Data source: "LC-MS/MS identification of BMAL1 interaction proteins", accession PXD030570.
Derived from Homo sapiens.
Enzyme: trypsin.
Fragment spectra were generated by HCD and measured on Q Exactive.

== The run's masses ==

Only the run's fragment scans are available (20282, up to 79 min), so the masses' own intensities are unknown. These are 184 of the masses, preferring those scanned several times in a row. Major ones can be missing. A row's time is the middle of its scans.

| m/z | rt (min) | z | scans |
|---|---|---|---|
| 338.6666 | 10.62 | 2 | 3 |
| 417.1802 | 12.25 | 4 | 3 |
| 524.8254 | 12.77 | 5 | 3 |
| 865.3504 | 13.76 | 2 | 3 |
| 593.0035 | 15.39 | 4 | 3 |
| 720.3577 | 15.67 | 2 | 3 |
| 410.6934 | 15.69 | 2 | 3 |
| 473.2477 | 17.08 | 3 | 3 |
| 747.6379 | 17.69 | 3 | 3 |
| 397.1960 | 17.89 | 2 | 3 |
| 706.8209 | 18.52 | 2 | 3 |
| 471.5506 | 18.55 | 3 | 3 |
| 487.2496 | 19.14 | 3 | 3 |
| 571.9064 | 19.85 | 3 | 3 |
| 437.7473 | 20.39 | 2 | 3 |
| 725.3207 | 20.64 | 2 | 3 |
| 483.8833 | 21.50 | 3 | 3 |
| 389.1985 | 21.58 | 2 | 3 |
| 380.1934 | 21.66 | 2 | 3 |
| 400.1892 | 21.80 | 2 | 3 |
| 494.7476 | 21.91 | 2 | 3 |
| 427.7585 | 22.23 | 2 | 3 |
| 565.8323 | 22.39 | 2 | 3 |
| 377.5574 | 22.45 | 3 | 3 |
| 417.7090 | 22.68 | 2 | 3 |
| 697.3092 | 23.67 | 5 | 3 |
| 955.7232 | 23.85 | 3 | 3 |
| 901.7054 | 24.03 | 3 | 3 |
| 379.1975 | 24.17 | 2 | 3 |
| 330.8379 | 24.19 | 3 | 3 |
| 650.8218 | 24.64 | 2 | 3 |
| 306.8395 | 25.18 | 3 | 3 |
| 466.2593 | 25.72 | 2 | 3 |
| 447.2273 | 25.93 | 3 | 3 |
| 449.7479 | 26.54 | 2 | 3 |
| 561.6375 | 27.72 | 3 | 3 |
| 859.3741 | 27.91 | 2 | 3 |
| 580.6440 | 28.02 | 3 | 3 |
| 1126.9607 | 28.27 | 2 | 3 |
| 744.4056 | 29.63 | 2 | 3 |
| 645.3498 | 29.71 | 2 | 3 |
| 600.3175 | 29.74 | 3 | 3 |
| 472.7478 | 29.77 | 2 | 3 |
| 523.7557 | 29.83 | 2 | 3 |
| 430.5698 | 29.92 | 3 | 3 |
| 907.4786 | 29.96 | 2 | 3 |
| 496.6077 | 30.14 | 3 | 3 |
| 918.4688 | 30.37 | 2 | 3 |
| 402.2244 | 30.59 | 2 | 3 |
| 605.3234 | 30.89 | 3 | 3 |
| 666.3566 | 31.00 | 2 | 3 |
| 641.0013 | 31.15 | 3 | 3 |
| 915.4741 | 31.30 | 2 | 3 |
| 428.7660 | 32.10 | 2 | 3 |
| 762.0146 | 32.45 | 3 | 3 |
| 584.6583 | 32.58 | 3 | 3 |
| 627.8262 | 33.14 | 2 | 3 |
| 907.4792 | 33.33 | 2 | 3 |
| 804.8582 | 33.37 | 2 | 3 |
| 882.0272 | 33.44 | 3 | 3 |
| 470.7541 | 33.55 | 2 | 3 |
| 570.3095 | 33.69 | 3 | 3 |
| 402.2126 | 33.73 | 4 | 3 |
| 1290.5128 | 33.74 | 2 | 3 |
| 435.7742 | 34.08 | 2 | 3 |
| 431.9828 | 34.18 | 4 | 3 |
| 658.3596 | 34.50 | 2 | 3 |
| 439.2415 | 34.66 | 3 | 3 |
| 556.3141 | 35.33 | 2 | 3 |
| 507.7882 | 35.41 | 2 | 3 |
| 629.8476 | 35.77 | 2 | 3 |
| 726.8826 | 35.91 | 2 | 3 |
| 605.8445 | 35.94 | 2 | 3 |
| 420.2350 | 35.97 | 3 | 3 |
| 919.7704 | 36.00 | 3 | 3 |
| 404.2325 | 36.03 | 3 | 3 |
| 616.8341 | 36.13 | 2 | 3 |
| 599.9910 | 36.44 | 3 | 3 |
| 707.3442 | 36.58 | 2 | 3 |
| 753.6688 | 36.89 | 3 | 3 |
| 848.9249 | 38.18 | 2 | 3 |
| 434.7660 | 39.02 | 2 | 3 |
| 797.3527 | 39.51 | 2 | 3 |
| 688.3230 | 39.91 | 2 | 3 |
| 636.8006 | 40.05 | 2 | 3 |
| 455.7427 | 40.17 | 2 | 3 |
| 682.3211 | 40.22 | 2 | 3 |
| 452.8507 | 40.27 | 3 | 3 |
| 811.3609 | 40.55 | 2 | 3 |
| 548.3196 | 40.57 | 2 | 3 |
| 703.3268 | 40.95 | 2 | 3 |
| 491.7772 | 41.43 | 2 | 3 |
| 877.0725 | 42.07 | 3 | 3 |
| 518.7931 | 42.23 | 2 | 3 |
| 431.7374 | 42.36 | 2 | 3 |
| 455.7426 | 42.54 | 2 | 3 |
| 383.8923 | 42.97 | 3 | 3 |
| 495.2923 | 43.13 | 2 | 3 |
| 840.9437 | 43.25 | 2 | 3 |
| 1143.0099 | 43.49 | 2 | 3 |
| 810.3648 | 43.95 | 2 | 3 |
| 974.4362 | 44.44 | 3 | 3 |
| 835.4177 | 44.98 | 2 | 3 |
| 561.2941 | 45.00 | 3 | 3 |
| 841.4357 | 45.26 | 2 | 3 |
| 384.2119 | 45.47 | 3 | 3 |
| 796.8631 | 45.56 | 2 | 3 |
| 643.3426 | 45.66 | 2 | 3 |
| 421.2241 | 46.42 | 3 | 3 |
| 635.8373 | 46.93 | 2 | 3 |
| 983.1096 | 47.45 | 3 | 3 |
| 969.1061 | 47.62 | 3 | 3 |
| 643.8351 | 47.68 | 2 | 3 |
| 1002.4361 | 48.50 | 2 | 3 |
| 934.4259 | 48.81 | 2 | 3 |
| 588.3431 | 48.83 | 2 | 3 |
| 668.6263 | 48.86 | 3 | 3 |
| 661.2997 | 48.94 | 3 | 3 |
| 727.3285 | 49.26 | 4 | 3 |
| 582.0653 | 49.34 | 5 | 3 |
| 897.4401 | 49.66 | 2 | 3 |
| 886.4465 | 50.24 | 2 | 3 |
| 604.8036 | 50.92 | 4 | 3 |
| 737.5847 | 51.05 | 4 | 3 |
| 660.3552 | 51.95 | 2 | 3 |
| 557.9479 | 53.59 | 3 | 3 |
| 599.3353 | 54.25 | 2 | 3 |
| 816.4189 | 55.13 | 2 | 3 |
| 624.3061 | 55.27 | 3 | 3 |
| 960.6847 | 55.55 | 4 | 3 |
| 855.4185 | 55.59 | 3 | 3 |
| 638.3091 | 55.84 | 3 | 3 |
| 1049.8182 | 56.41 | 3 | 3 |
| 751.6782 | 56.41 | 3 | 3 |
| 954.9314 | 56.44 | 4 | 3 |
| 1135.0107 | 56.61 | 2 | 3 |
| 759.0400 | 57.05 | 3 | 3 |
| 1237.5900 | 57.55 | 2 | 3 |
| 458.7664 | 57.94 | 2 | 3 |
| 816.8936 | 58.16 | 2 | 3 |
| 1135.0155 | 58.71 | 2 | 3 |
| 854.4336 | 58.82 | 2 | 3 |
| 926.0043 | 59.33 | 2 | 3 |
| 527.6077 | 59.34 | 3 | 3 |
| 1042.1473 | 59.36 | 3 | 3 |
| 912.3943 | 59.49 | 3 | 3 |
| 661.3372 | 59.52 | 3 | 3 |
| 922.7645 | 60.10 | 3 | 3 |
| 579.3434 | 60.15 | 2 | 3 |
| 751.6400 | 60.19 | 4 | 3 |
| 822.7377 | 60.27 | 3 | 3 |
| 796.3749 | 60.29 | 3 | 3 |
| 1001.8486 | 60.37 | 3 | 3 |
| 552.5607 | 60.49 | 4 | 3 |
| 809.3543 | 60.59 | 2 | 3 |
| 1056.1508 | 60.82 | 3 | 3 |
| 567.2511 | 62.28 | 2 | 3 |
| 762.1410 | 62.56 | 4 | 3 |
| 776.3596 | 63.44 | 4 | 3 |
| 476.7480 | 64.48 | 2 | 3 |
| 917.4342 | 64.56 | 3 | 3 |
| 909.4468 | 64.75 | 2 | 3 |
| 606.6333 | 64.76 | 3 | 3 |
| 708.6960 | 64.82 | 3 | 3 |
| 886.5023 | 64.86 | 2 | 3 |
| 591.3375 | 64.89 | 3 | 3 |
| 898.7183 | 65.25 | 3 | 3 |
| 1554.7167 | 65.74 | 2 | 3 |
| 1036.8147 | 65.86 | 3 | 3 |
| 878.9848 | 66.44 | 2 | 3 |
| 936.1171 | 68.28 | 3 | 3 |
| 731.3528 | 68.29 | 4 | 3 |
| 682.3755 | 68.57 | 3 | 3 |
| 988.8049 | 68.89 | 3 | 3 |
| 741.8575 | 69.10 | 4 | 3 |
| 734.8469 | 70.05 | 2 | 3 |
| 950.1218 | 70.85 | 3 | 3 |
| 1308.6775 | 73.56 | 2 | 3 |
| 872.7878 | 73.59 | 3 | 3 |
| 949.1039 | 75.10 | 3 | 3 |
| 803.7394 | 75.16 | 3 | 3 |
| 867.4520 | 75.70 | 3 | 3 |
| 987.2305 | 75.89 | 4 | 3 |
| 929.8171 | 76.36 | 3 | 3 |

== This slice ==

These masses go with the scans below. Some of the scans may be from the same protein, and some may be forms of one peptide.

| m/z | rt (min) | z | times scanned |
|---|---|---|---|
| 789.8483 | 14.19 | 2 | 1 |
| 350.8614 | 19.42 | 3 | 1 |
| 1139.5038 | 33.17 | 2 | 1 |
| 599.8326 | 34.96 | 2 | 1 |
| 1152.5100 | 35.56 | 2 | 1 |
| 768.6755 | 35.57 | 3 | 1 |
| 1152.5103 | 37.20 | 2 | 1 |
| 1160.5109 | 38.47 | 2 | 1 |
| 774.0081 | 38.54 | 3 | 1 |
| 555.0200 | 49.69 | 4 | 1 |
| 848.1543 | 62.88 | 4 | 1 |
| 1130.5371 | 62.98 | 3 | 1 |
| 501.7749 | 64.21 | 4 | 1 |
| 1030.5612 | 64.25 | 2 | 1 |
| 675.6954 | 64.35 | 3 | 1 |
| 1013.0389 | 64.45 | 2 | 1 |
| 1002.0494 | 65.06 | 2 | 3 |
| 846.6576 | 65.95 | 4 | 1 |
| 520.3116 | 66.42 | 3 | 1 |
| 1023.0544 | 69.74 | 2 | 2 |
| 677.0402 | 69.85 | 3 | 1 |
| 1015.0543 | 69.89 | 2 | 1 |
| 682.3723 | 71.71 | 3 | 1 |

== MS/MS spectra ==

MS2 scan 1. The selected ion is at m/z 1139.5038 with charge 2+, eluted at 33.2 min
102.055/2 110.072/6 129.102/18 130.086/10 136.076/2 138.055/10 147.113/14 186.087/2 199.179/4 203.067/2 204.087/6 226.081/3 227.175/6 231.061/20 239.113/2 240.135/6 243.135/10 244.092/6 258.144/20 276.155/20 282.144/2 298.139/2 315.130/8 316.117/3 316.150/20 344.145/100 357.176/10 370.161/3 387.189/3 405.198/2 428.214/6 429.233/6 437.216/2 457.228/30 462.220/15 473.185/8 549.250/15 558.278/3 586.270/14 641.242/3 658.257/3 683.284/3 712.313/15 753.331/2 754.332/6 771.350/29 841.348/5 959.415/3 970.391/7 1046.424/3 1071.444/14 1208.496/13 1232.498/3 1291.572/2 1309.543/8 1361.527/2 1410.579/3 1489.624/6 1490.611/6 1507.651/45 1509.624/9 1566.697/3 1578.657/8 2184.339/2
Peaks accounted for:
y(1) +K: 147.113
y(2) +E: 276.155
y(3) +E: 405.198
y(4) +G: 462.220
y(5) +S: 549.250
y(6) +Y: 712.313
y(7) +E: 841.348
y(8) +E: 970.391
y(9) +T: 1071.444
y(10) +H: 1208.496
y(11) +T: 1309.543
y(12) +T: 1410.579
y(13) +P: 1507.651
y(13)++: 754.332
b(2) +DD: 231.061
b(3) +I: 344.145
b(4) +I: 457.228
b(5) +E: 586.270
b(7) +NA: 771.350
b(14): 1566.697
y(1)-H2O: 129.102
y(1)-NH3: 130.086
y(2)-H2O: 258.144
y(3)-H2O: 387.189
y(13)-H2O: 1489.624
y(13)-NH3: 1490.611
y(17)-NH3++: 959.415
b(6)-NH3: 683.284
b(7)-H2O: 753.331
b(12)-NH3: 1291.572
a(2): 203.067
a(3): 316.150
a(4): 429.233
a(5): 558.278
int(NA): 186.087
int(II-CO): 199.179
int(EN-H2O): 226.081
int(II): 227.175
int(TH): 239.113
int(IE): 243.135
int(EN): 244.092
int(ENA): 315.130
int(IEN): 357.176
int(IENA): 428.214
int(PTTH): 437.216
imm E: 102.055
imm H: 110.072
imm Y: 136.076
First choice: DDIIENAPTTHTEEYSGEEK (99%)
Protein: Protein arginine N-methyltransferase 5 (PRMT5, O14744)

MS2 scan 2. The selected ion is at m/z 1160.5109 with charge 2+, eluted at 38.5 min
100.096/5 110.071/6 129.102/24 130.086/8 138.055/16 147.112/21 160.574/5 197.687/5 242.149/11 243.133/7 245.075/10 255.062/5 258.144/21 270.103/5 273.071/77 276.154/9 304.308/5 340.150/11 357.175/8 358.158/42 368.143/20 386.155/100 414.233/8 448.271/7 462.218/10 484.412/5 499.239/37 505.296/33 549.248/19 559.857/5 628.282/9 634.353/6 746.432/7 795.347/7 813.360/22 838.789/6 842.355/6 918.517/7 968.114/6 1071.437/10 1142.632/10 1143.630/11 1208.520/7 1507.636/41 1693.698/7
Relative to scan 1, this peptide measures about 42.01 Da heavier. Shared peaks include that scan's y(1), y(2), y(4), y(5), y(9), y(10) and y(13). Shifted by that mass: scan 1's b(2) to 273.071, b(3) to 386.155, b(4) to 499.239, b(5) to 628.282, b(7) to 813.360.
Peaks accounted for:
y(1) +K: 147.112
y(2) +E: 276.154
y(4) +GE: 462.218
y(5) +S: 549.248
y(9): 1071.437
y(10) +H: 1208.520
y(13) +PTT: 1507.636
b(2) +[Acetyl]-DD: 273.071
b(3) +I: 386.155
b(4) +I: 499.239
b(5) +E: 628.282
b(7) +NA: 813.360
y(1)-H2O: 129.102
y(1)-NH3: 130.086
y(2)-H2O: 258.144
b(2)-H2O: 255.062
b(3)-H2O: 368.143
b(7)-H2O: 795.347
a(2): 245.075
a(3): 358.158
int(IE): 243.133
int(IEN): 357.175
imm H: 110.071
First choice: [Acetyl]-DDIIENAPTTHTEEYSGEEK (85%)
Protein: Protein arginine N-methyltransferase 5 (PRMT5, O14744)

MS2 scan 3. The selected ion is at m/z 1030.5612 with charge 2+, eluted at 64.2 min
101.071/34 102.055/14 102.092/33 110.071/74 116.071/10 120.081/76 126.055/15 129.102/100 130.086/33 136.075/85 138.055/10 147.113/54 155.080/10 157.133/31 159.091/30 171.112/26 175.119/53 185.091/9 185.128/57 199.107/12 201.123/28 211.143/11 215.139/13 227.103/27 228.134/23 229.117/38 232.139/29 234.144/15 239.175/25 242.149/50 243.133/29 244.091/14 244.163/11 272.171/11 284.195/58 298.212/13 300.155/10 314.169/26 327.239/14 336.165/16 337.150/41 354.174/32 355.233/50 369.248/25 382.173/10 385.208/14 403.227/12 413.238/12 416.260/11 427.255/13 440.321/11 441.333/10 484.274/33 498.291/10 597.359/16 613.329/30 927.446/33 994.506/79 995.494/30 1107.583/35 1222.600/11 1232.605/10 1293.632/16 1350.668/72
Peaks accounted for:
y(1) +R: 175.119
y(3) +ID: 403.227
y(8): 994.506
y(9) +L: 1107.583
y(10) +D: 1222.600
y(11) +A: 1293.632
y(12) +G: 1350.668
b(2) +IA: 185.128
b(3) +V: 284.195
b(4) +A: 355.233
b(6) +LE: 597.359
a(2): 157.133
a(4): 327.239
int(AVA): 242.149
int(GAD): 244.091
int(EIG): 300.155
int(ALE): 314.169
int(VALE): 413.238
int(ALEI): 427.255
imm E: 102.055
imm H: 110.071
First choice: IAVALEIGADLPSNH[Carbamidomethyl]VIDR (65%) or IAVALEIGADLPSNHVID[Carbamidomethyl]R (5%)
Protein: Protein arginine N-methyltransferase 5 (PRMT5, O14744), if the peptide is right

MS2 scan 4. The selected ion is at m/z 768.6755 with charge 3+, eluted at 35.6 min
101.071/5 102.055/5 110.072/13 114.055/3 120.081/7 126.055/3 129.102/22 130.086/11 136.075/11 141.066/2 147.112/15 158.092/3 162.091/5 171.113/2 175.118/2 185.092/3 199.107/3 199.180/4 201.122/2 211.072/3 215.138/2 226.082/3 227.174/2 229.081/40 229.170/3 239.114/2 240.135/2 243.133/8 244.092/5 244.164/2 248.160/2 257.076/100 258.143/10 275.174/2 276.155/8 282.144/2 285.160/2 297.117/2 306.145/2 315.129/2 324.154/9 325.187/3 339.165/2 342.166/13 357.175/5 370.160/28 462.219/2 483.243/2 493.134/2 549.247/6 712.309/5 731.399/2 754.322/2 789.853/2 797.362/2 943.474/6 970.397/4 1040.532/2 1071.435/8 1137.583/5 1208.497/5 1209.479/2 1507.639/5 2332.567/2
Against scan 1, this peptide measures about 26.01 Da heavier. The peaks in common include scan 1's y(4), y(5), y(6), y(8), y(9), y(10), y(13) and y(13)++. Moved by the same mass: that scan's b(2) to 257.076, b(3) to 370.160, b(4) to 483.243, b(7) to 797.362.
Peaks accounted for:
y(1) +K: 147.112
y(2) +E: 276.155
y(4) +GE: 462.219
y(5) +S: 549.247
y(6) +Y: 712.309
y(8) +EE: 970.397
y(9) +T: 1071.435
y(10) +H: 1208.497
y(13) +PTT: 1507.639
y(13)++: 754.322
y(14)++ +A: 789.853
b(2) +[Delta:H(2)C(2)]-DD: 257.076
b(3) +I: 370.160
b(4) +I: 483.243
b(7) +ENA: 797.362
y(1)-H2O: 129.102
y(1)-NH3: 130.086
y(2)-H2O: 258.143
a(1): 114.055
a(2): 229.081
a(3): 342.166
int(PT-CO): 171.113
int(PT): 199.107
int(II-CO): 199.180
int(IE-CO): 215.138
int(EN-H2O): 226.082
int(II): 227.174
int(TH): 239.114
int(IE): 243.133
int(EN): 244.092
int(ENA-H2O): 297.117
int(ENA): 315.129
int(IEN-H2O): 339.165
int(IEN): 357.175
imm E: 102.055
imm H: 110.072
imm Y: 136.075
First choice: [Delta:H(2)C(2)]-DDIIENAPTTHTEEYSGEEK (90%)
Protein: Protein arginine N-methyltransferase 5 (PRMT5, O14744)

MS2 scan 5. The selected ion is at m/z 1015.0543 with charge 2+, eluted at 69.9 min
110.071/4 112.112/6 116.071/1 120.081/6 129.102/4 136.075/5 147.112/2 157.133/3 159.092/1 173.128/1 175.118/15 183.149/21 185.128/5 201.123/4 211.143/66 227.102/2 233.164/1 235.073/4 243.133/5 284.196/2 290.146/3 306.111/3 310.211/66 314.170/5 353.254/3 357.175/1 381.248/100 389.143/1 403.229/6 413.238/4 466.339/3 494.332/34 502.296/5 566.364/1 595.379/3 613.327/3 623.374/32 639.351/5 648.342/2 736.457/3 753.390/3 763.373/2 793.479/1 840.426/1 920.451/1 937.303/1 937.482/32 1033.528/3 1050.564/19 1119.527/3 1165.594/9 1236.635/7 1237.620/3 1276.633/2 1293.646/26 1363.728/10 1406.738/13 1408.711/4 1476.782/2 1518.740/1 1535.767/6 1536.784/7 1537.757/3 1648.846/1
Peaks accounted for:
y(1) +R: 175.118
y(2) +D: 290.146
y(3) +I: 403.229
y(4) +V: 502.296
y(5) +H: 639.351
y(7) +SN: 840.426
y(8) +P: 937.482
y(9) +L: 1050.564
y(10) +D: 1165.594
y(11) +A: 1236.635
y(12) +G: 1293.646
y(13) +I: 1406.738
y(14) +E: 1535.767
y(15) +L: 1648.846
b(2) +[Delta:H(2)C(2)]-IA: 211.143
b(3) +V: 310.211
b(4) +A: 381.248
b(5) +L: 494.332
b(6) +E: 623.374
b(7) +I: 736.457
b(8) +G: 793.479
y(8)-NH3: 920.451
y(12)-NH3: 1276.633
y(14)-NH3: 1518.740
a(1): 112.112
a(2): 183.149
a(4): 353.254
a(5): 466.339
a(6): 595.379
int(AL-CO): 157.133
int(AL): 185.128
int(LE): 243.133
int(VAL): 284.196
int(ALE): 314.170
int(IGAD): 357.175
int(VALE): 413.238
int(PSNHVI): 648.342
imm H: 110.071
y(14) iso1: 1536.784
First choice: [Delta:H(2)C(2)]-IAVALEIGADLPSNHVIDR (90%)
Protein: Protein arginine N-methyltransferase 5 (PRMT5, O14744)

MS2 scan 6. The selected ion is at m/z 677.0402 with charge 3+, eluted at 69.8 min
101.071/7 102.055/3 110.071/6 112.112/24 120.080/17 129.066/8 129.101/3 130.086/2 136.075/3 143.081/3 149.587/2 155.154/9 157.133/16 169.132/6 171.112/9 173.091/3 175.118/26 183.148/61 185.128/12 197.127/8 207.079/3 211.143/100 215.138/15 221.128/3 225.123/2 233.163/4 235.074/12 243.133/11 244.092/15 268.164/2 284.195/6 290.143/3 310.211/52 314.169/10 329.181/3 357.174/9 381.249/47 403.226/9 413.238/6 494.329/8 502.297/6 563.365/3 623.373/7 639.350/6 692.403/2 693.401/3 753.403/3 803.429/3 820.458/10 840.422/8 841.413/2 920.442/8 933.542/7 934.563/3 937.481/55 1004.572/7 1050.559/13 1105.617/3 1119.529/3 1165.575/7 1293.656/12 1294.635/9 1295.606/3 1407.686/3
Same neutral mass as scan 5, at another charge and at about the same time. Shared peaks include scan 5's y(3), y(4), y(5), y(7), y(8), y(9), y(10) and y(12).
Peaks accounted for:
y(1) +R: 175.118
y(2) +D: 290.143
y(3) +I: 403.226
y(4) +V: 502.297
y(5) +H: 639.350
y(6) +N: 753.403
y(7) +S: 840.422
y(8) +P: 937.481
y(9) +L: 1050.559
y(10) +D: 1165.575
y(12) +GA: 1293.656
b(2) +[Delta:H(2)C(2)]-IA: 211.143
b(3) +V: 310.211
b(4) +A: 381.249
b(5) +L: 494.329
b(6) +E: 623.373
y(8)-NH3: 920.442
a(1): 112.112
a(2): 183.148
int(GA-CO): 101.071
int(GA): 129.066
int(AL-CO): 157.133
int(AV): 171.112
int(AL): 185.128
int(LE-CO): 215.138
int(LE-H2O): 225.123
int(LE): 243.133
int(GAD): 244.092
int(VAL): 284.195
int(ALE): 314.169
int(IGAD): 357.174
int(VALE): 413.238
imm E: 102.055
imm H: 110.071
First choice: [Delta:H(2)C(2)]-IAVALEIGADLPSNHVIDR (90%)
Protein: Protein arginine N-methyltransferase 5 (PRMT5, O14744)

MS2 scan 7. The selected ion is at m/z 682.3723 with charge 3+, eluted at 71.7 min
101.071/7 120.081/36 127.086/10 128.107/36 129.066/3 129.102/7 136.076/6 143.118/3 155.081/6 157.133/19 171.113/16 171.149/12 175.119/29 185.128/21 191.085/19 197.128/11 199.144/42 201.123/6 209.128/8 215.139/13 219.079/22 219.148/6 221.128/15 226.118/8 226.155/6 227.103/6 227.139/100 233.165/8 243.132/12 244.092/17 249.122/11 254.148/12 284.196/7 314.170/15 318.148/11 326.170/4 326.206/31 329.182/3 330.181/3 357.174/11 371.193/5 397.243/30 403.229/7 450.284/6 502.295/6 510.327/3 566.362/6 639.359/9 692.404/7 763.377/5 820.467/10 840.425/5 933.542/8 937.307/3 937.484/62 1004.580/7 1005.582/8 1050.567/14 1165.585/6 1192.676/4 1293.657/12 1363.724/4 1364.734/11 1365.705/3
Relative to scan 6, this peptide measures about 16.00 Da heavier. Shared peaks include that scan's y(1), y(3), y(4), y(7), y(8), y(9), y(10) and y(12). Moved by the same mass: that scan's b(2) to 227.139, b(3) to 326.206, b(4) to 397.243, b(5) to 510.327, b(6) to 639.359.
Peaks accounted for:
y(1) +R: 175.119
y(3) +ID: 403.229
y(4) +V: 502.295
y(7) +SNH: 840.425
y(8) +P: 937.484
y(9) +L: 1050.567
y(10) +D: 1165.585
y(12) +GA: 1293.657
b(2) +[Acetyl]-IA: 227.139
b(3) +V: 326.206
b(4) +A: 397.243
b(5) +L: 510.327
b(6) +E: 639.359
b(2)-H2O: 209.128
a(1): 128.107
a(2): 199.144
int(GA-CO): 101.071
int(GA): 129.066
int(AV-CO): 143.118
int(AL-CO): 157.133
int(AV): 171.113
int(AL): 185.128
int(LE-CO): 215.139
int(LE): 243.132
int(GAD): 244.092
int(VAL): 284.196
int(ALE): 314.170
int(DLP): 326.170
int(IGAD): 357.174
int(EIGA): 371.193
First choice: [Acetyl]-IAVALEIGADLPSNHVIDR (85%)
Protein: Protein arginine N-methyltransferase 5 (PRMT5, O14744)

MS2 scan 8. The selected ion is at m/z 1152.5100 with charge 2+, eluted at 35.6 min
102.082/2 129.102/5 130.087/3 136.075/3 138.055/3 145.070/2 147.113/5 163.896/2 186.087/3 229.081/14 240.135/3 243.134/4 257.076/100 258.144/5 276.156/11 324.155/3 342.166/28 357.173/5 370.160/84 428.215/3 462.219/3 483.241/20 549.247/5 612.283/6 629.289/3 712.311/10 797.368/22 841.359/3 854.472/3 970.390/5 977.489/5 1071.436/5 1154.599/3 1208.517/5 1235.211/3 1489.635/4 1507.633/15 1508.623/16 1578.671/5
The same neutral mass as scan 4, in a different charge state and at about the same time. Recurring here: scan 4's y(2), y(4), y(5), y(6), y(8), y(9), y(10) and y(13).
Peaks accounted for:
y(1) +K: 147.113
y(2) +E: 276.156
y(4) +GE: 462.219
y(5) +S: 549.247
y(6) +Y: 712.311
y(7) +E: 841.359
y(8) +E: 970.390
y(9) +T: 1071.436
y(10) +H: 1208.517
y(13) +PTT: 1507.633
y(14) +A: 1578.671
b(2) +[Delta:H(2)C(2)]-DD: 257.076
b(3) +I: 370.160
b(4) +I: 483.241
b(5) +E: 612.283
b(7) +NA: 797.368
y(1)-H2O: 129.102
y(1)-NH3: 130.087
y(2)-H2O: 258.144
y(13)-H2O: 1489.635
a(2): 229.081
a(3): 342.166
int(NA): 186.087
int(IE): 243.134
int(IEN): 357.173
int(IENA): 428.215
imm Y: 136.075
First choice: [Delta:H(2)C(2)]-DDIIENAPTTHTEEYSGEEK (90%)
Protein: Protein arginine N-methyltransferase 5 (PRMT5, O14744)

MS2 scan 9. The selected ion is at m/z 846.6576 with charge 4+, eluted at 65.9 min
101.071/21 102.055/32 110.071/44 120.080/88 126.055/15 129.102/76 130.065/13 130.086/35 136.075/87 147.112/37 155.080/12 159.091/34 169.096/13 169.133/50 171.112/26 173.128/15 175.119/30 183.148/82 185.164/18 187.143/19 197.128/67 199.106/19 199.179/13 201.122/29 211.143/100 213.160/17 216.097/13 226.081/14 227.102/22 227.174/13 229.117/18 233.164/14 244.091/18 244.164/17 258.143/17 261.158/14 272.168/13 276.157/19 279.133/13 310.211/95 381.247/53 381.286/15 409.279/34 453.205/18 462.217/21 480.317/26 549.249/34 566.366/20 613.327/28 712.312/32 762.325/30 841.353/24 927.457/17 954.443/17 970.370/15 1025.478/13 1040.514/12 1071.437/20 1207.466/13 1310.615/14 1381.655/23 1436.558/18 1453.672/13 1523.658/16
Peaks accounted for:
y(1) +K: 147.112
y(2) +E: 276.157
y(4) +GE: 462.217
y(5) +S: 549.249
y(6) +Y: 712.312
y(7) +E: 841.353
y(9) +TE: 1071.437
y(13)++: 762.325
y(27)+++: 1025.478
b(2) +VP: 197.128
b(3) +L: 310.211
b(4) +V: 409.279
b(5) +A: 480.317
y(1)-H2O: 129.102
y(1)-NH3: 130.086
y(2)-H2O: 258.143
y(10)-NH3: 1207.466
a(2): 169.133
a(4): 381.286
int(PLVA): 381.247
int(PTTH[Oxidation]): 453.205
imm E: 102.055
imm H: 110.071
imm Y: 136.075
First choice: VPLVAPEDLRDDIIENAPTTH[Oxidation]TEEYSGEEK (30%) or VPLVAPEDLRDDIIENAP[Oxidation]TTHTEEYSGEEK (5%)
Protein: Protein arginine N-methyltransferase 5 (PRMT5, O14744), if the peptide is right

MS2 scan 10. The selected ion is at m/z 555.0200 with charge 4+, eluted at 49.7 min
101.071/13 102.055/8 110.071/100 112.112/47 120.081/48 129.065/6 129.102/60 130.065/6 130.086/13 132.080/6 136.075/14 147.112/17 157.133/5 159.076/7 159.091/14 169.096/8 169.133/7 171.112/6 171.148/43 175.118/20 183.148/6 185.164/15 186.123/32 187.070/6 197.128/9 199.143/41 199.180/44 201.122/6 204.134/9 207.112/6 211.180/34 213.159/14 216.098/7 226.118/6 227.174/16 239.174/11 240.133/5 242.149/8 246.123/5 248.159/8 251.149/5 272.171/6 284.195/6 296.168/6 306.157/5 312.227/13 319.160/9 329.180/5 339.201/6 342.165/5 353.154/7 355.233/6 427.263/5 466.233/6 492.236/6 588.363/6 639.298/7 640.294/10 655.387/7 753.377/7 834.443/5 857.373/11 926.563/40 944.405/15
Peaks accounted for: none
First choice: no confident match

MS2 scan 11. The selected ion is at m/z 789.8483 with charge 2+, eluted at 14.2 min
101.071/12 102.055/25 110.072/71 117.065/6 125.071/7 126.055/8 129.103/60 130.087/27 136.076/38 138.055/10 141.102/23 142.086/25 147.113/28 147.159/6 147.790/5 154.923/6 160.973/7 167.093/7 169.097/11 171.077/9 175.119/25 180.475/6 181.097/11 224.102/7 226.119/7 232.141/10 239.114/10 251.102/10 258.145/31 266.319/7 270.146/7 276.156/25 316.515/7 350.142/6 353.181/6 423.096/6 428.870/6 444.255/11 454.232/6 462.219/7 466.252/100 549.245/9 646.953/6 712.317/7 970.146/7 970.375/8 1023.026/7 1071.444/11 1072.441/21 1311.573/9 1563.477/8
Relative to scan 1, this peptide measures about 699.31 Da lighter. The peaks in common include scan 1's y(1), y(2), y(4), y(5), y(6) and y(9).
Peaks accounted for:
y(1) +K: 147.113
y(2) +E: 276.156
y(4) +GE: 462.219
y(5) +S: 549.245
y(6) +Y: 712.317
y(9) +TEE: 1071.444
b(2) +AP: 169.097
b(3) +T: 270.146
y(1)-H2O: 129.103
y(1)-NH3: 130.087
y(2)-H2O: 258.145
b(4)-H2O: 353.181
a(2): 141.102
imm E: 102.055
imm H: 110.072
imm Y: 136.076
First choice: APTTHTEEYSGEEK (99%)
Protein: Protein arginine N-methyltransferase 5 (PRMT5, O14744)

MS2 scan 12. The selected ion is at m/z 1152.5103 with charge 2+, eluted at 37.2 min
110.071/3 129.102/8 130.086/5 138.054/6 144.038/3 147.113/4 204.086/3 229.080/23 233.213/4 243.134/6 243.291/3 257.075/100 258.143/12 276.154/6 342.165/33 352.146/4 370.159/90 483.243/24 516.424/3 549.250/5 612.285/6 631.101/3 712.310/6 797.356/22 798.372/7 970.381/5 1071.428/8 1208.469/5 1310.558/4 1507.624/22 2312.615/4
The same precursor as scan 8, but 2 min later. Recurring here: that scan's b(3), b(4), b(5), b(7), y(1), y(2), y(5) and y(6).
Peaks accounted for:
y(1) +K: 147.113
y(2) +E: 276.154
y(5) +SGE: 549.250
y(6) +Y: 712.310
b(2) +[Delta:H(2)C(2)]-DD: 257.075
b(3) +I: 370.159
b(4) +I: 483.243
b(5) +E: 612.285
b(7) +NA: 797.356
y(1)-H2O: 129.102
y(1)-NH3: 130.086
y(2)-H2O: 258.143
b(3)-H2O: 352.146
a(2): 229.080
a(3): 342.165
int(IE): 243.134
imm H: 110.071
First choice: [Delta:H(2)C(2)]-DDIIENAPTTHTEEYSGEEK (90%)
Protein: Protein arginine N-methyltransferase 5 (PRMT5, O14744)

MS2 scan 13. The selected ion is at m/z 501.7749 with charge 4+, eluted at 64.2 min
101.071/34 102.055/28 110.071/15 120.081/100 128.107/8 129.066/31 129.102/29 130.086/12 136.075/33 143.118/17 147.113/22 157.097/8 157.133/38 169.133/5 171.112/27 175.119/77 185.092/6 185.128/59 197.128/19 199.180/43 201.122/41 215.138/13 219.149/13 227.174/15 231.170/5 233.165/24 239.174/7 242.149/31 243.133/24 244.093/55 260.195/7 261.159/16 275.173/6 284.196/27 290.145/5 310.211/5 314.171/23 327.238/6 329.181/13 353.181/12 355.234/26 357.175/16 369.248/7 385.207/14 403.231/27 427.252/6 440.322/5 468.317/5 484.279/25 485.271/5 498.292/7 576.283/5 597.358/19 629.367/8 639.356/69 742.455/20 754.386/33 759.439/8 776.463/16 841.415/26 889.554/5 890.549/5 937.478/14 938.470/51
Compared with scan 5, the neutral mass is about 25.02 Da lighter. Recurring here: scan 5's y(1), y(2), y(3) and y(5).
Peaks accounted for:
y(1) +R: 175.119
y(2) +D: 290.145
y(3) +I: 403.231
y(5) +HV: 639.356
y(6) +N[Deamidated]: 754.386
y(7) +S: 841.415
y(8) +P: 938.470
b(2) +IA: 185.128
b(3) +V: 284.196
b(4) +A: 355.234
b(5) +L: 468.317
b(6) +E: 597.358
y(4)-NH3: 485.271
y(18)-NH3++: 937.478
a(2): 157.133
a(4): 327.238
a(5): 440.322
int(AVA): 242.149
int(GAD): 244.093
int(ALE): 314.171
int(IGAD): 357.175
int(ALEI): 427.252
imm E: 102.055
imm H: 110.071
First choice: IAVALEIGADLPSN[Deamidated]HVIDR (99%)
Protein: Protein arginine N-methyltransferase 5 (PRMT5, O14744)

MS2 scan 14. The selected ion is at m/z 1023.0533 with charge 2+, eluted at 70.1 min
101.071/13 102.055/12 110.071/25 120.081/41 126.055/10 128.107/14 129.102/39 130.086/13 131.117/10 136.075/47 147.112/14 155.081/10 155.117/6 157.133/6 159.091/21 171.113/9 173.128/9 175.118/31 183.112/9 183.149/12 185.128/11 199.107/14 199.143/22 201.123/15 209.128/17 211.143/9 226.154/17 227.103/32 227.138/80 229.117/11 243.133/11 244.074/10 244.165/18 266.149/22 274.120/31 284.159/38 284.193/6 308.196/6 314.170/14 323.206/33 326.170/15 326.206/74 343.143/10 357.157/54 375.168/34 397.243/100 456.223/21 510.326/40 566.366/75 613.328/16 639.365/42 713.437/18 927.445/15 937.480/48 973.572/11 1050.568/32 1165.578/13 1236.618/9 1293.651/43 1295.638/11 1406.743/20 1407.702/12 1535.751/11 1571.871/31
The same neutral mass as scan 7, at another charge, but 2 min earlier. Shared peaks include that scan's b(4), b(5), b(6), y(1), y(8), y(9), y(10) and y(12).
Peaks accounted for:
y(1) +R: 175.118
y(8): 937.480
y(9) +L: 1050.568
y(10) +D: 1165.578
y(11) +A: 1236.618
y(12) +G: 1293.651
y(14) +EI: 1535.751
b(2) +[Acetyl]-IA: 227.138
b(3) +V: 326.206
b(4) +A: 397.243
b(5) +L: 510.326
b(6) +E: 639.365
b(14): 1406.743
b(2)-H2O: 209.128
b(3)-H2O: 308.196
a(1): 128.107
a(2): 199.143
int(AL-CO): 157.133
int(AV): 171.113
int(LP-CO): 183.149
int(AL): 185.128
int(DL-CO): 201.123
int(LP): 211.143
int(DL): 229.117
int(LE): 243.133
int(VAL): 284.193
int(ALE): 314.170
int(DLP): 326.170
imm E: 102.055
imm H: 110.071
First choice: [Acetyl]-IAVALEIGADLPSNHVIDR (85%)
Protein: Protein arginine N-methyltransferase 5 (PRMT5, O14744)

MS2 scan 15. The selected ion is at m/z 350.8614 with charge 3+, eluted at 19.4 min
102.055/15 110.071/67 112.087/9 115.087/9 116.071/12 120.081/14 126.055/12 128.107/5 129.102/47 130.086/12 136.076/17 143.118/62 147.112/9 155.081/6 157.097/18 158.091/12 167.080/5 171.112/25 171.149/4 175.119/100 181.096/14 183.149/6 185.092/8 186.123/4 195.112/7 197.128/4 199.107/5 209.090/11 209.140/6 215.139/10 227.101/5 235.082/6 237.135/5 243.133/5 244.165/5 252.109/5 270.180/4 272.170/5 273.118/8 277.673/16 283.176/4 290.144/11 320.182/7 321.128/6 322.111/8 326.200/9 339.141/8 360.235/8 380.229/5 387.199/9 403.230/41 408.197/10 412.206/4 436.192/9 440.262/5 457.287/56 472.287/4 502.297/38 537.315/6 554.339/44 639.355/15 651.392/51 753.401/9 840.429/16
Against scan 13, the neutral mass is about 953.51 Da lighter. Recurring here: scan 13's y(1), y(2), y(3) and y(5).
Peaks accounted for:
y(1) +R: 175.119
y(2) +D: 290.144
y(3) +I: 403.230
y(4) +V: 502.297
y(5) +H: 639.355
y(5)++: 320.182
y(6) +N: 753.401
y(7) +S: 840.429
y(1)-NH3: 158.091
y(2)-NH3: 273.118
y(7)-NH3++: 412.206
a(2): 183.149
a(3): 270.180
int(SNH-H2O): 321.128
int(SNH): 339.141
int(PSNH): 436.192
imm H: 110.071
imm R-NH3: 112.087
First choice: LPSNHVIDR (99%)
Protein: Protein arginine N-methyltransferase 5 (PRMT5, O14744)

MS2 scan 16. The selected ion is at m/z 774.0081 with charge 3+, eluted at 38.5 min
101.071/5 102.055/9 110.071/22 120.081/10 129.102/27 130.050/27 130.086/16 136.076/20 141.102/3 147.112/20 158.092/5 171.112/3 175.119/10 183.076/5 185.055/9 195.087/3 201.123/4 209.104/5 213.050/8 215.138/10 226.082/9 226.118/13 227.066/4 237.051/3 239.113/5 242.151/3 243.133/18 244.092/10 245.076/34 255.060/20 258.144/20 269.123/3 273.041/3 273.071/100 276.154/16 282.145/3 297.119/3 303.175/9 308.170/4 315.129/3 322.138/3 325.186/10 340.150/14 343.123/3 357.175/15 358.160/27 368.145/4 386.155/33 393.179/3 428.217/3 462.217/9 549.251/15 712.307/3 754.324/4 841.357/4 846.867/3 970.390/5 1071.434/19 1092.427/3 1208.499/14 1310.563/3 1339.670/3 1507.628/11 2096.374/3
The same neutral mass as scan 2, at another charge and at about the same time. Recurring here: that scan's b(3), y(1), y(2), y(4), y(5), y(9), y(10) and y(13).
Peaks accounted for:
y(1) +K: 147.112
y(2) +E: 276.154
y(4) +GE: 462.217
y(5) +S: 549.251
y(6) +Y: 712.307
y(7) +E: 841.357
y(8) +E: 970.390
y(9) +T: 1071.434
y(10) +H: 1208.499
y(13) +PTT: 1507.628
y(13)++: 754.324
y(15)++ +NA: 846.867
b(2) +[Acetyl]-DD: 273.071
b(3) +I: 386.155
y(1)-H2O: 129.102
y(1)-NH3: 130.086
y(2)-H2O: 258.144
b(2)-H2O: 255.060
b(3)-H2O: 368.145
a(1): 130.050
a(2): 245.076
a(3): 358.160
int(IE-CO): 215.138
int(EN-H2O): 226.082
int(TH): 239.113
int(IE): 243.133
int(EN): 244.092
int(ENA-H2O): 297.119
int(ENA): 315.129
int(IEN): 357.175
imm E: 102.055
imm H: 110.071
imm Y: 136.076
First choice: [Acetyl]-DDIIENAPTTHTEEYSGEEK (85%)
Protein: Protein arginine N-methyltransferase 5 (PRMT5, O14744)

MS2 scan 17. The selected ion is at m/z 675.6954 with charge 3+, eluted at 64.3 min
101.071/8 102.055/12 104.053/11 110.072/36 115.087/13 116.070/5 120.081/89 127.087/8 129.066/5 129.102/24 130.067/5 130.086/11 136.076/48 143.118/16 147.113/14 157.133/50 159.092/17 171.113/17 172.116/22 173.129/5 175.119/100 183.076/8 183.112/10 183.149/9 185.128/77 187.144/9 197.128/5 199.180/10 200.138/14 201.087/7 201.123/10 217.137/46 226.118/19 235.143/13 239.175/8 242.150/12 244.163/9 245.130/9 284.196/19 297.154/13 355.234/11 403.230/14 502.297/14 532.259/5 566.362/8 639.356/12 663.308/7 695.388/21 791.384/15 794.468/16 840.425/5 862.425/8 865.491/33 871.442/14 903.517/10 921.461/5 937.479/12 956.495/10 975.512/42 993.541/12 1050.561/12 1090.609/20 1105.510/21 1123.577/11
Compared with scan 5, the neutral mass is about 4.03 Da lighter. The peaks in common include scan 5's y(1), y(3), y(4), y(5), y(7), y(8) and y(9).
Peaks accounted for:
y(1) +R: 175.119
y(3) +ID: 403.230
y(4) +V: 502.297
y(5) +H: 639.356
y(7) +SN: 840.425
y(8) +P: 937.479
y(9) +L: 1050.561
y(16)++: 871.442
y(18)++ +AV: 956.495
b(2) +IA: 185.128
b(3) +V: 284.196
b(4) +A: 355.234
b(10): 975.512
a(2): 157.133
int(AVA): 242.150
imm E: 102.055
imm H: 110.072
First choice: IAVALEIGADLPSNHVIDR, carrying a sodium ion in place of a proton (+21.982 Da) at an undetermined site (90%)
Protein: Protein arginine N-methyltransferase 5 (PRMT5, O14744)

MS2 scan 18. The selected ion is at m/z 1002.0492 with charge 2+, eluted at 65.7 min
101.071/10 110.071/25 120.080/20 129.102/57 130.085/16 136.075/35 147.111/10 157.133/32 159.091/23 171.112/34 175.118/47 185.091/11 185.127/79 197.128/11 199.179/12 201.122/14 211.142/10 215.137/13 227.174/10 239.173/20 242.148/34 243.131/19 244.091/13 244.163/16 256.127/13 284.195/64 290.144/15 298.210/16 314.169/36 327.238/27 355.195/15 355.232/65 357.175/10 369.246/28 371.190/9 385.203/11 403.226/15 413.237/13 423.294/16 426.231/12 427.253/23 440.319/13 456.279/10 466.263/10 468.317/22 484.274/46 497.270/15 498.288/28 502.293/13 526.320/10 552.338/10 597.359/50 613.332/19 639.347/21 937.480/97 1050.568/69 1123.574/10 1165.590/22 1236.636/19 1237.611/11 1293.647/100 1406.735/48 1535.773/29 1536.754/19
Relative to scan 13, the neutral mass is about 0.99 Da lighter. Recurring here: scan 13's b(3), b(4), b(5), b(6), y(1), y(2), y(3) and y(5). Shifted by that mass: that scan's y(8) to 937.480.
Peaks accounted for:
y(1) +R: 175.118
y(2) +D: 290.144
y(3) +I: 403.226
y(4) +V: 502.293
y(5) +H: 639.347
y(8) +PSN: 937.480
y(9) +L: 1050.568
y(10) +D: 1165.590
y(11) +A: 1236.636
y(12) +G: 1293.647
y(13) +I: 1406.735
y(14) +E: 1535.773
b(2) +IA: 185.127
b(3) +V: 284.195
b(4) +A: 355.232
b(5) +L: 468.317
b(6) +E: 597.359
a(2): 157.133
a(4): 327.238
a(5): 440.319
int(AV): 171.112
int(PS): 185.091
int(LP): 211.142
int(LE-CO): 215.137
int(AVA): 242.148
int(LE): 243.131
int(GAD): 244.091
int(ALE): 314.169
int(IGAD): 357.175
int(EIGA): 371.190
int(VALE): 413.237
int(ALEI): 427.253
imm H: 110.071
First choice: IAVALEIGADLPSNHVIDR (99%)
Protein: Protein arginine N-methyltransferase 5 (PRMT5, O14744)

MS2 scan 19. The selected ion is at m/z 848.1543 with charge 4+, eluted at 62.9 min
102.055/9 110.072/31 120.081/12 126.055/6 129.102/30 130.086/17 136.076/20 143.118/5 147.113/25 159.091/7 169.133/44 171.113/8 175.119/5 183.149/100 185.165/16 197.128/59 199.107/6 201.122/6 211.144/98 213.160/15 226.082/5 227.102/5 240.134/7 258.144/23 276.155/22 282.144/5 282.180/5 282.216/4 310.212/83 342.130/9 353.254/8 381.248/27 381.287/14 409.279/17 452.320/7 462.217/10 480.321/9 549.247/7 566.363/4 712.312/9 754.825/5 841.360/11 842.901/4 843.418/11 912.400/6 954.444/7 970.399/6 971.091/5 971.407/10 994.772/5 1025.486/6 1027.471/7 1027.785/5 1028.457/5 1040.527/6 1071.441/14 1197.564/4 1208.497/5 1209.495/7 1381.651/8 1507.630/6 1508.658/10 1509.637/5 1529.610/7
Relative to scan 1, this peptide measures about 1111.60 Da heavier. The peaks in common include that scan's y(4), y(5), y(6), y(7), y(8), y(9), y(10) and y(13).
Peaks accounted for:
y(1) +K: 147.113
y(2) +E: 276.155
y(4) +GE: 462.217
y(5) +S: 549.247
y(6) +Y: 712.312
y(7) +E: 841.360
y(8) +E: 970.399
y(9) +T: 1071.441
y(10) +H: 1208.497
y(13) +PTT: 1507.630
y(27)+++: 1027.471
b(2) +VP: 197.128
b(3) +L: 310.212
b(4) +V: 409.279
b(5) +A: 480.321
b(8) +PE[Cation:Na]D: 843.418
y(1)-H2O: 129.102
y(1)-NH3: 130.086
y(2)-H2O: 258.144
a(2): 169.133
a(3): 282.216
a(4): 381.287
a(5): 452.320
int(VA-CO): 143.118
int(VA): 171.113
int(PL-CO): 183.149
int(LV-CO): 185.165
int(PT): 199.107
int(PL): 211.144
int(LV): 213.160
int(PLVA): 381.248
imm E: 102.055
imm H: 110.072
imm Y: 136.076
First choice: VPLVAPEDLRDDIIENAPTTHTEEYSGEEK plus a sodium ion in place of a proton (+21.982 Da), site not determined (90%)
Protein: Protein arginine N-methyltransferase 5 (PRMT5, O14744)

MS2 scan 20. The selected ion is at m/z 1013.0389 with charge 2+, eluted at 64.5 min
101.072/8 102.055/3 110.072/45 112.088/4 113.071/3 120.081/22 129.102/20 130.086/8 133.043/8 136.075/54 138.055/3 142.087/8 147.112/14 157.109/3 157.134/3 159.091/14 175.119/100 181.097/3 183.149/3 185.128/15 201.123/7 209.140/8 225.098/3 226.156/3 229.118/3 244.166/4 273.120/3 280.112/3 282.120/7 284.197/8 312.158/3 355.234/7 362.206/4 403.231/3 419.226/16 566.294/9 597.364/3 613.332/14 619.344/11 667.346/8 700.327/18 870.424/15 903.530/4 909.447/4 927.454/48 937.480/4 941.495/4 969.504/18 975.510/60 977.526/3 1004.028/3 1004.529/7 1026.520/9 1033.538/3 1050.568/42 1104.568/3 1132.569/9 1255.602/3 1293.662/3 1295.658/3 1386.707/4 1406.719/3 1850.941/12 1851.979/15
Same neutral mass as scan 17, at another charge and at about the same time. A modification may sit on another residue here, which would move the fragments between the two sites. Shared peaks include that scan's b(2), b(3), b(4), b(10), y(1), y(3), y(8) and y(9).
Peaks accounted for:
y(1) +R: 175.119
y(3) +ID: 403.231
y(8): 937.480
y(9) +L: 1050.568
y(12) +GAD: 1293.662
y(13) +I: 1406.719
b(2) +IA: 185.128
b(3) +V: 284.197
b(4) +A: 355.234
b(6) +LE[Cation:Na]: 619.344
b(10): 975.510
b(14): 1386.707
b(18): 1850.941
y(1)-H2O: 157.109
y(2)-NH3: 273.120
y(9)-NH3: 1033.538
a(2): 157.134
prec-H2O++: 1004.028
prec-NH3++: 1004.529
int(DL-CO): 201.123
int(DL): 229.118
imm H: 110.072
imm R-NH3: 112.088
First choice: IAVALEIGADLPSNHVIDR + a sodium ion in place of a proton (+21.982 Da) (site open) (90%)
Protein: Protein arginine N-methyltransferase 5 (PRMT5, O14744)

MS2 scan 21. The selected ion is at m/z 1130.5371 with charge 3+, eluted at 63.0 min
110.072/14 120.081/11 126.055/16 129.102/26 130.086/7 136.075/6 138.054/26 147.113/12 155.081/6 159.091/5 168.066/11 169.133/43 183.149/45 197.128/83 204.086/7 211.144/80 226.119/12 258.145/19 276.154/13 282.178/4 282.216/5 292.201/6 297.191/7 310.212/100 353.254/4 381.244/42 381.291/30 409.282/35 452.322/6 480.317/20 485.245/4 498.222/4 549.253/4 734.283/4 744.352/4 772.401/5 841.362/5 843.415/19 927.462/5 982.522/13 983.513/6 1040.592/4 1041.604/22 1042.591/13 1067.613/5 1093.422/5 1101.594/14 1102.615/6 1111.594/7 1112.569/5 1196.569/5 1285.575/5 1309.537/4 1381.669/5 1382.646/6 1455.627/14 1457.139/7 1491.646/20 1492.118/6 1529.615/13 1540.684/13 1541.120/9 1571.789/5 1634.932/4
Peaks accounted for:
y(1) +K: 147.113
y(2) +E: 276.154
y(5) +SGE: 549.253
y(7) +EY: 841.362
y(9) +TE[Cation:Na]: 1093.422
y(13): 1529.615
y(25)++: 1455.627
y(27)++ +VA: 1540.684
b(2) +VP: 197.128
b(3) +L: 310.212
b(4) +V: 409.282
b(5) +A: 480.317
y(1)-H2O: 129.102
y(1)-NH3: 130.086
y(2)-H2O: 258.145
b(3)-H2O: 292.201
a(2): 169.133
a(3): 282.216
a(5): 452.322
int(PL-CO): 183.149
int(PL): 211.144
imm H: 110.072
imm Y: 136.075
First choice: VPLVAPEDLRDDIIENAPTTHTEEYSGEEK with a sodium ion in place of a proton (+21.982 Da); the site is not settled (40%)
Protein: Protein arginine N-methyltransferase 5 (PRMT5, O14744), if the peptide is right

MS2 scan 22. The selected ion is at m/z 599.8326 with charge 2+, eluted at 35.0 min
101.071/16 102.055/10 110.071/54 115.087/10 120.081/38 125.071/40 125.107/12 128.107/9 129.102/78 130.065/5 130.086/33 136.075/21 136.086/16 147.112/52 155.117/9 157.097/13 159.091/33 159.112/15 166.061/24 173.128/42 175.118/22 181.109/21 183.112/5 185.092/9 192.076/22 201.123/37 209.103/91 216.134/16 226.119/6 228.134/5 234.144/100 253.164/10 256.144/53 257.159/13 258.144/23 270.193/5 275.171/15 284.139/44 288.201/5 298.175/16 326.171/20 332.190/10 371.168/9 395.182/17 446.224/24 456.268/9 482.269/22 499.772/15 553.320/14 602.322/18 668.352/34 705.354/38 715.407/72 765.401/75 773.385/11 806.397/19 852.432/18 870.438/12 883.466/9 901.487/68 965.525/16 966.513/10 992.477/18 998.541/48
Peaks accounted for:
y(1) +K: 147.112
y(2) +S: 234.144
y(4) +PD: 446.224
y(5) +R: 602.322
y(6) +I: 715.407
y(7) +W: 901.487
y(8) +P: 998.541
y(8)++: 499.772
b(2) +LS: 201.123
b(3) +P: 298.175
b(8): 965.525
y(1)-H2O: 129.102
y(1)-NH3: 130.086
y(2)-H2O: 216.134
b(2)-H2O: 183.112
a(2): 173.128
int(SPW): 371.168
int(WIR): 456.268
int(IRPD): 482.269
int(PWIR): 553.320
int(PWIRPD): 765.401
imm W: 159.091
First choice: LSPWIRPDSK (99%)
Protein: Protein arginine N-methyltransferase 5 (PRMT5, O14744)
Likely also present: AHWTPFEGQK [z=2] - b(2) 209.103, y(2) 275.171, y(3) 332.190, b(3) 395.182, y(6) 705.354, y(7) 806.397, y(8) 992.477

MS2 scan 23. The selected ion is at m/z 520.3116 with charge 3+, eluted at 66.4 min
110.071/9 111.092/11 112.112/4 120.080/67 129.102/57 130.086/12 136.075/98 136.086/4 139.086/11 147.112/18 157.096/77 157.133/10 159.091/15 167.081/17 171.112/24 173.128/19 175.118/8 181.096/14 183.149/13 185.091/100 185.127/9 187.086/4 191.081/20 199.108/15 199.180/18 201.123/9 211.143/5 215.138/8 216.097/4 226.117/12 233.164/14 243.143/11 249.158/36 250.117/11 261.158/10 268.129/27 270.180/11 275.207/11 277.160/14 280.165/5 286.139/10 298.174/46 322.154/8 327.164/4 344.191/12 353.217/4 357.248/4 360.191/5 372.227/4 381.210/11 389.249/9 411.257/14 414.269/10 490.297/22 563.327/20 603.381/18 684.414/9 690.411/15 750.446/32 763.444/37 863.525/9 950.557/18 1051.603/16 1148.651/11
Peaks accounted for:
y(1) +K: 147.112
y(2) +K: 275.207
y(3) +N: 389.249
y(4) +T: 490.297
y(5) +L: 603.381
y(6) +F: 750.446
y(7) +I: 863.525
y(8) +S: 950.557
y(9) +T: 1051.603
y(10) +P: 1148.651
b(2) +[Acetyl]-AA: 185.091
b(3) +I: 298.174
b(4) +L: 411.257
y(1)-H2O: 129.102
y(1)-NH3: 130.086
y(3)-NH3: 372.227
b(2)-H2O: 167.081
b(3)-H2O: 280.165
a(2): 157.096
a(3): 270.180
int(AI-CO): 157.133
int(PT-CO): 171.112
int(SI-CO): 173.128
int(PT-H2O): 181.096
int(LP-CO): 183.149
int(AI): 185.127
int(PT): 199.108
int(SI): 201.123
int(LP): 211.143
int(LT): 215.138
int(TN): 216.097
int(IF-CO): 233.164
int(NK): 243.143
int(IF): 261.158
int(PTS-H2O): 268.129
int(PTS): 286.139
int(TNK): 344.191
imm F: 120.080
First choice: [Acetyl]-AAILPTSIFLTNKK (85%)
Protein: Protein arginine N-methyltransferase 5 (PRMT5, O14744)

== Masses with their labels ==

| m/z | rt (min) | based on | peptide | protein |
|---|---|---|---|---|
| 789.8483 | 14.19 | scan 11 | APTTHTEEYSGEEK | PRMT5 |
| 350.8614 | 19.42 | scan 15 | LPSNHVIDR | PRMT5 |
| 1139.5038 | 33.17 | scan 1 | DDIIENAPTTHTEEYSGEEK | PRMT5 |
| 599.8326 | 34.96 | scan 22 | LSPWIRPDSK | PRMT5 |
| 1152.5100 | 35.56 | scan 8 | [Delta:H(2)C(2)]-DDIIENAPTTHTEEYSGEEK | PRMT5 |
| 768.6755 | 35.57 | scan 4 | [Delta:H(2)C(2)]-DDIIENAPTTHTEEYSGEEK | PRMT5 |
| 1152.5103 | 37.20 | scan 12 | [Delta:H(2)C(2)]-DDIIENAPTTHTEEYSGEEK | PRMT5 |
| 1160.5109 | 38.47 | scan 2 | [Acetyl]-DDIIENAPTTHTEEYSGEEK | PRMT5 |
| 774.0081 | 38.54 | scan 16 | [Acetyl]-DDIIENAPTTHTEEYSGEEK | PRMT5 |
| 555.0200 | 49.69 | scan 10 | unknown | - |
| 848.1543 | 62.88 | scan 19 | VPLVAPEDLRDDIIENAPTTHTEEYSGEEK + a sodium ion in place of a proton (+21.982 Da) (site open) | PRMT5 |
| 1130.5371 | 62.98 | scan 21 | VPLVAPEDLRDDIIENAPTTHTEEYSGEEK with a sodium ion in place of a proton (+21.982 Da); the site is not settled (only a guess) | PRMT5, if the peptide is right |
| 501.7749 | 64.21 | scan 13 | IAVALEIGADLPSN[Deamidated]HVIDR | PRMT5 |
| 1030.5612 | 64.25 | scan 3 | IAVALEIGADLPSNH[Carbamidomethyl]VIDR (uncertain) | PRMT5, if the peptide is right |
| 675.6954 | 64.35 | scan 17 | IAVALEIGADLPSNHVIDR + a sodium ion in place of a proton (+21.982 Da) (site open) | PRMT5 |
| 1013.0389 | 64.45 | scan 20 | IAVALEIGADLPSNHVIDR with a sodium ion in place of a proton (+21.982 Da) (unlocalised) | PRMT5 |
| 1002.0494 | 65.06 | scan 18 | IAVALEIGADLPSNHVIDR | PRMT5 |
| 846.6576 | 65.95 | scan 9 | VPLVAPEDLRDDIIENAPTTH[Oxidation]TEEYSGEEK (only a guess) | PRMT5, if the peptide is right |
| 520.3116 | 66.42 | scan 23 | [Acetyl]-AAILPTSIFLTNKK | PRMT5 |
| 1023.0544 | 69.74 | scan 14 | [Acetyl]-IAVALEIGADLPSNHVIDR | PRMT5 |
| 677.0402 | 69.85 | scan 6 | [Delta:H(2)C(2)]-IAVALEIGADLPSNHVIDR | PRMT5 |
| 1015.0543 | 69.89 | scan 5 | [Delta:H(2)C(2)]-IAVALEIGADLPSNHVIDR | PRMT5 |
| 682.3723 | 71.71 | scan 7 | [Acetyl]-IAVALEIGADLPSNHVIDR | PRMT5 |

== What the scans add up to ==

- Scans 1, 2, 4, 5, 6, 7, 8, 11, 12, 13, 14, 15, 16, 17, 18, 19, 20, 22 and 23: 7 peptides of Protein arginine N-methyltransferase 5 (PRMT5, O14744). These scans cover residues 86-95, 155-184, 202-220 and 228-241 of its 637 residues. Scans 3, 9 and 21 may belong here too.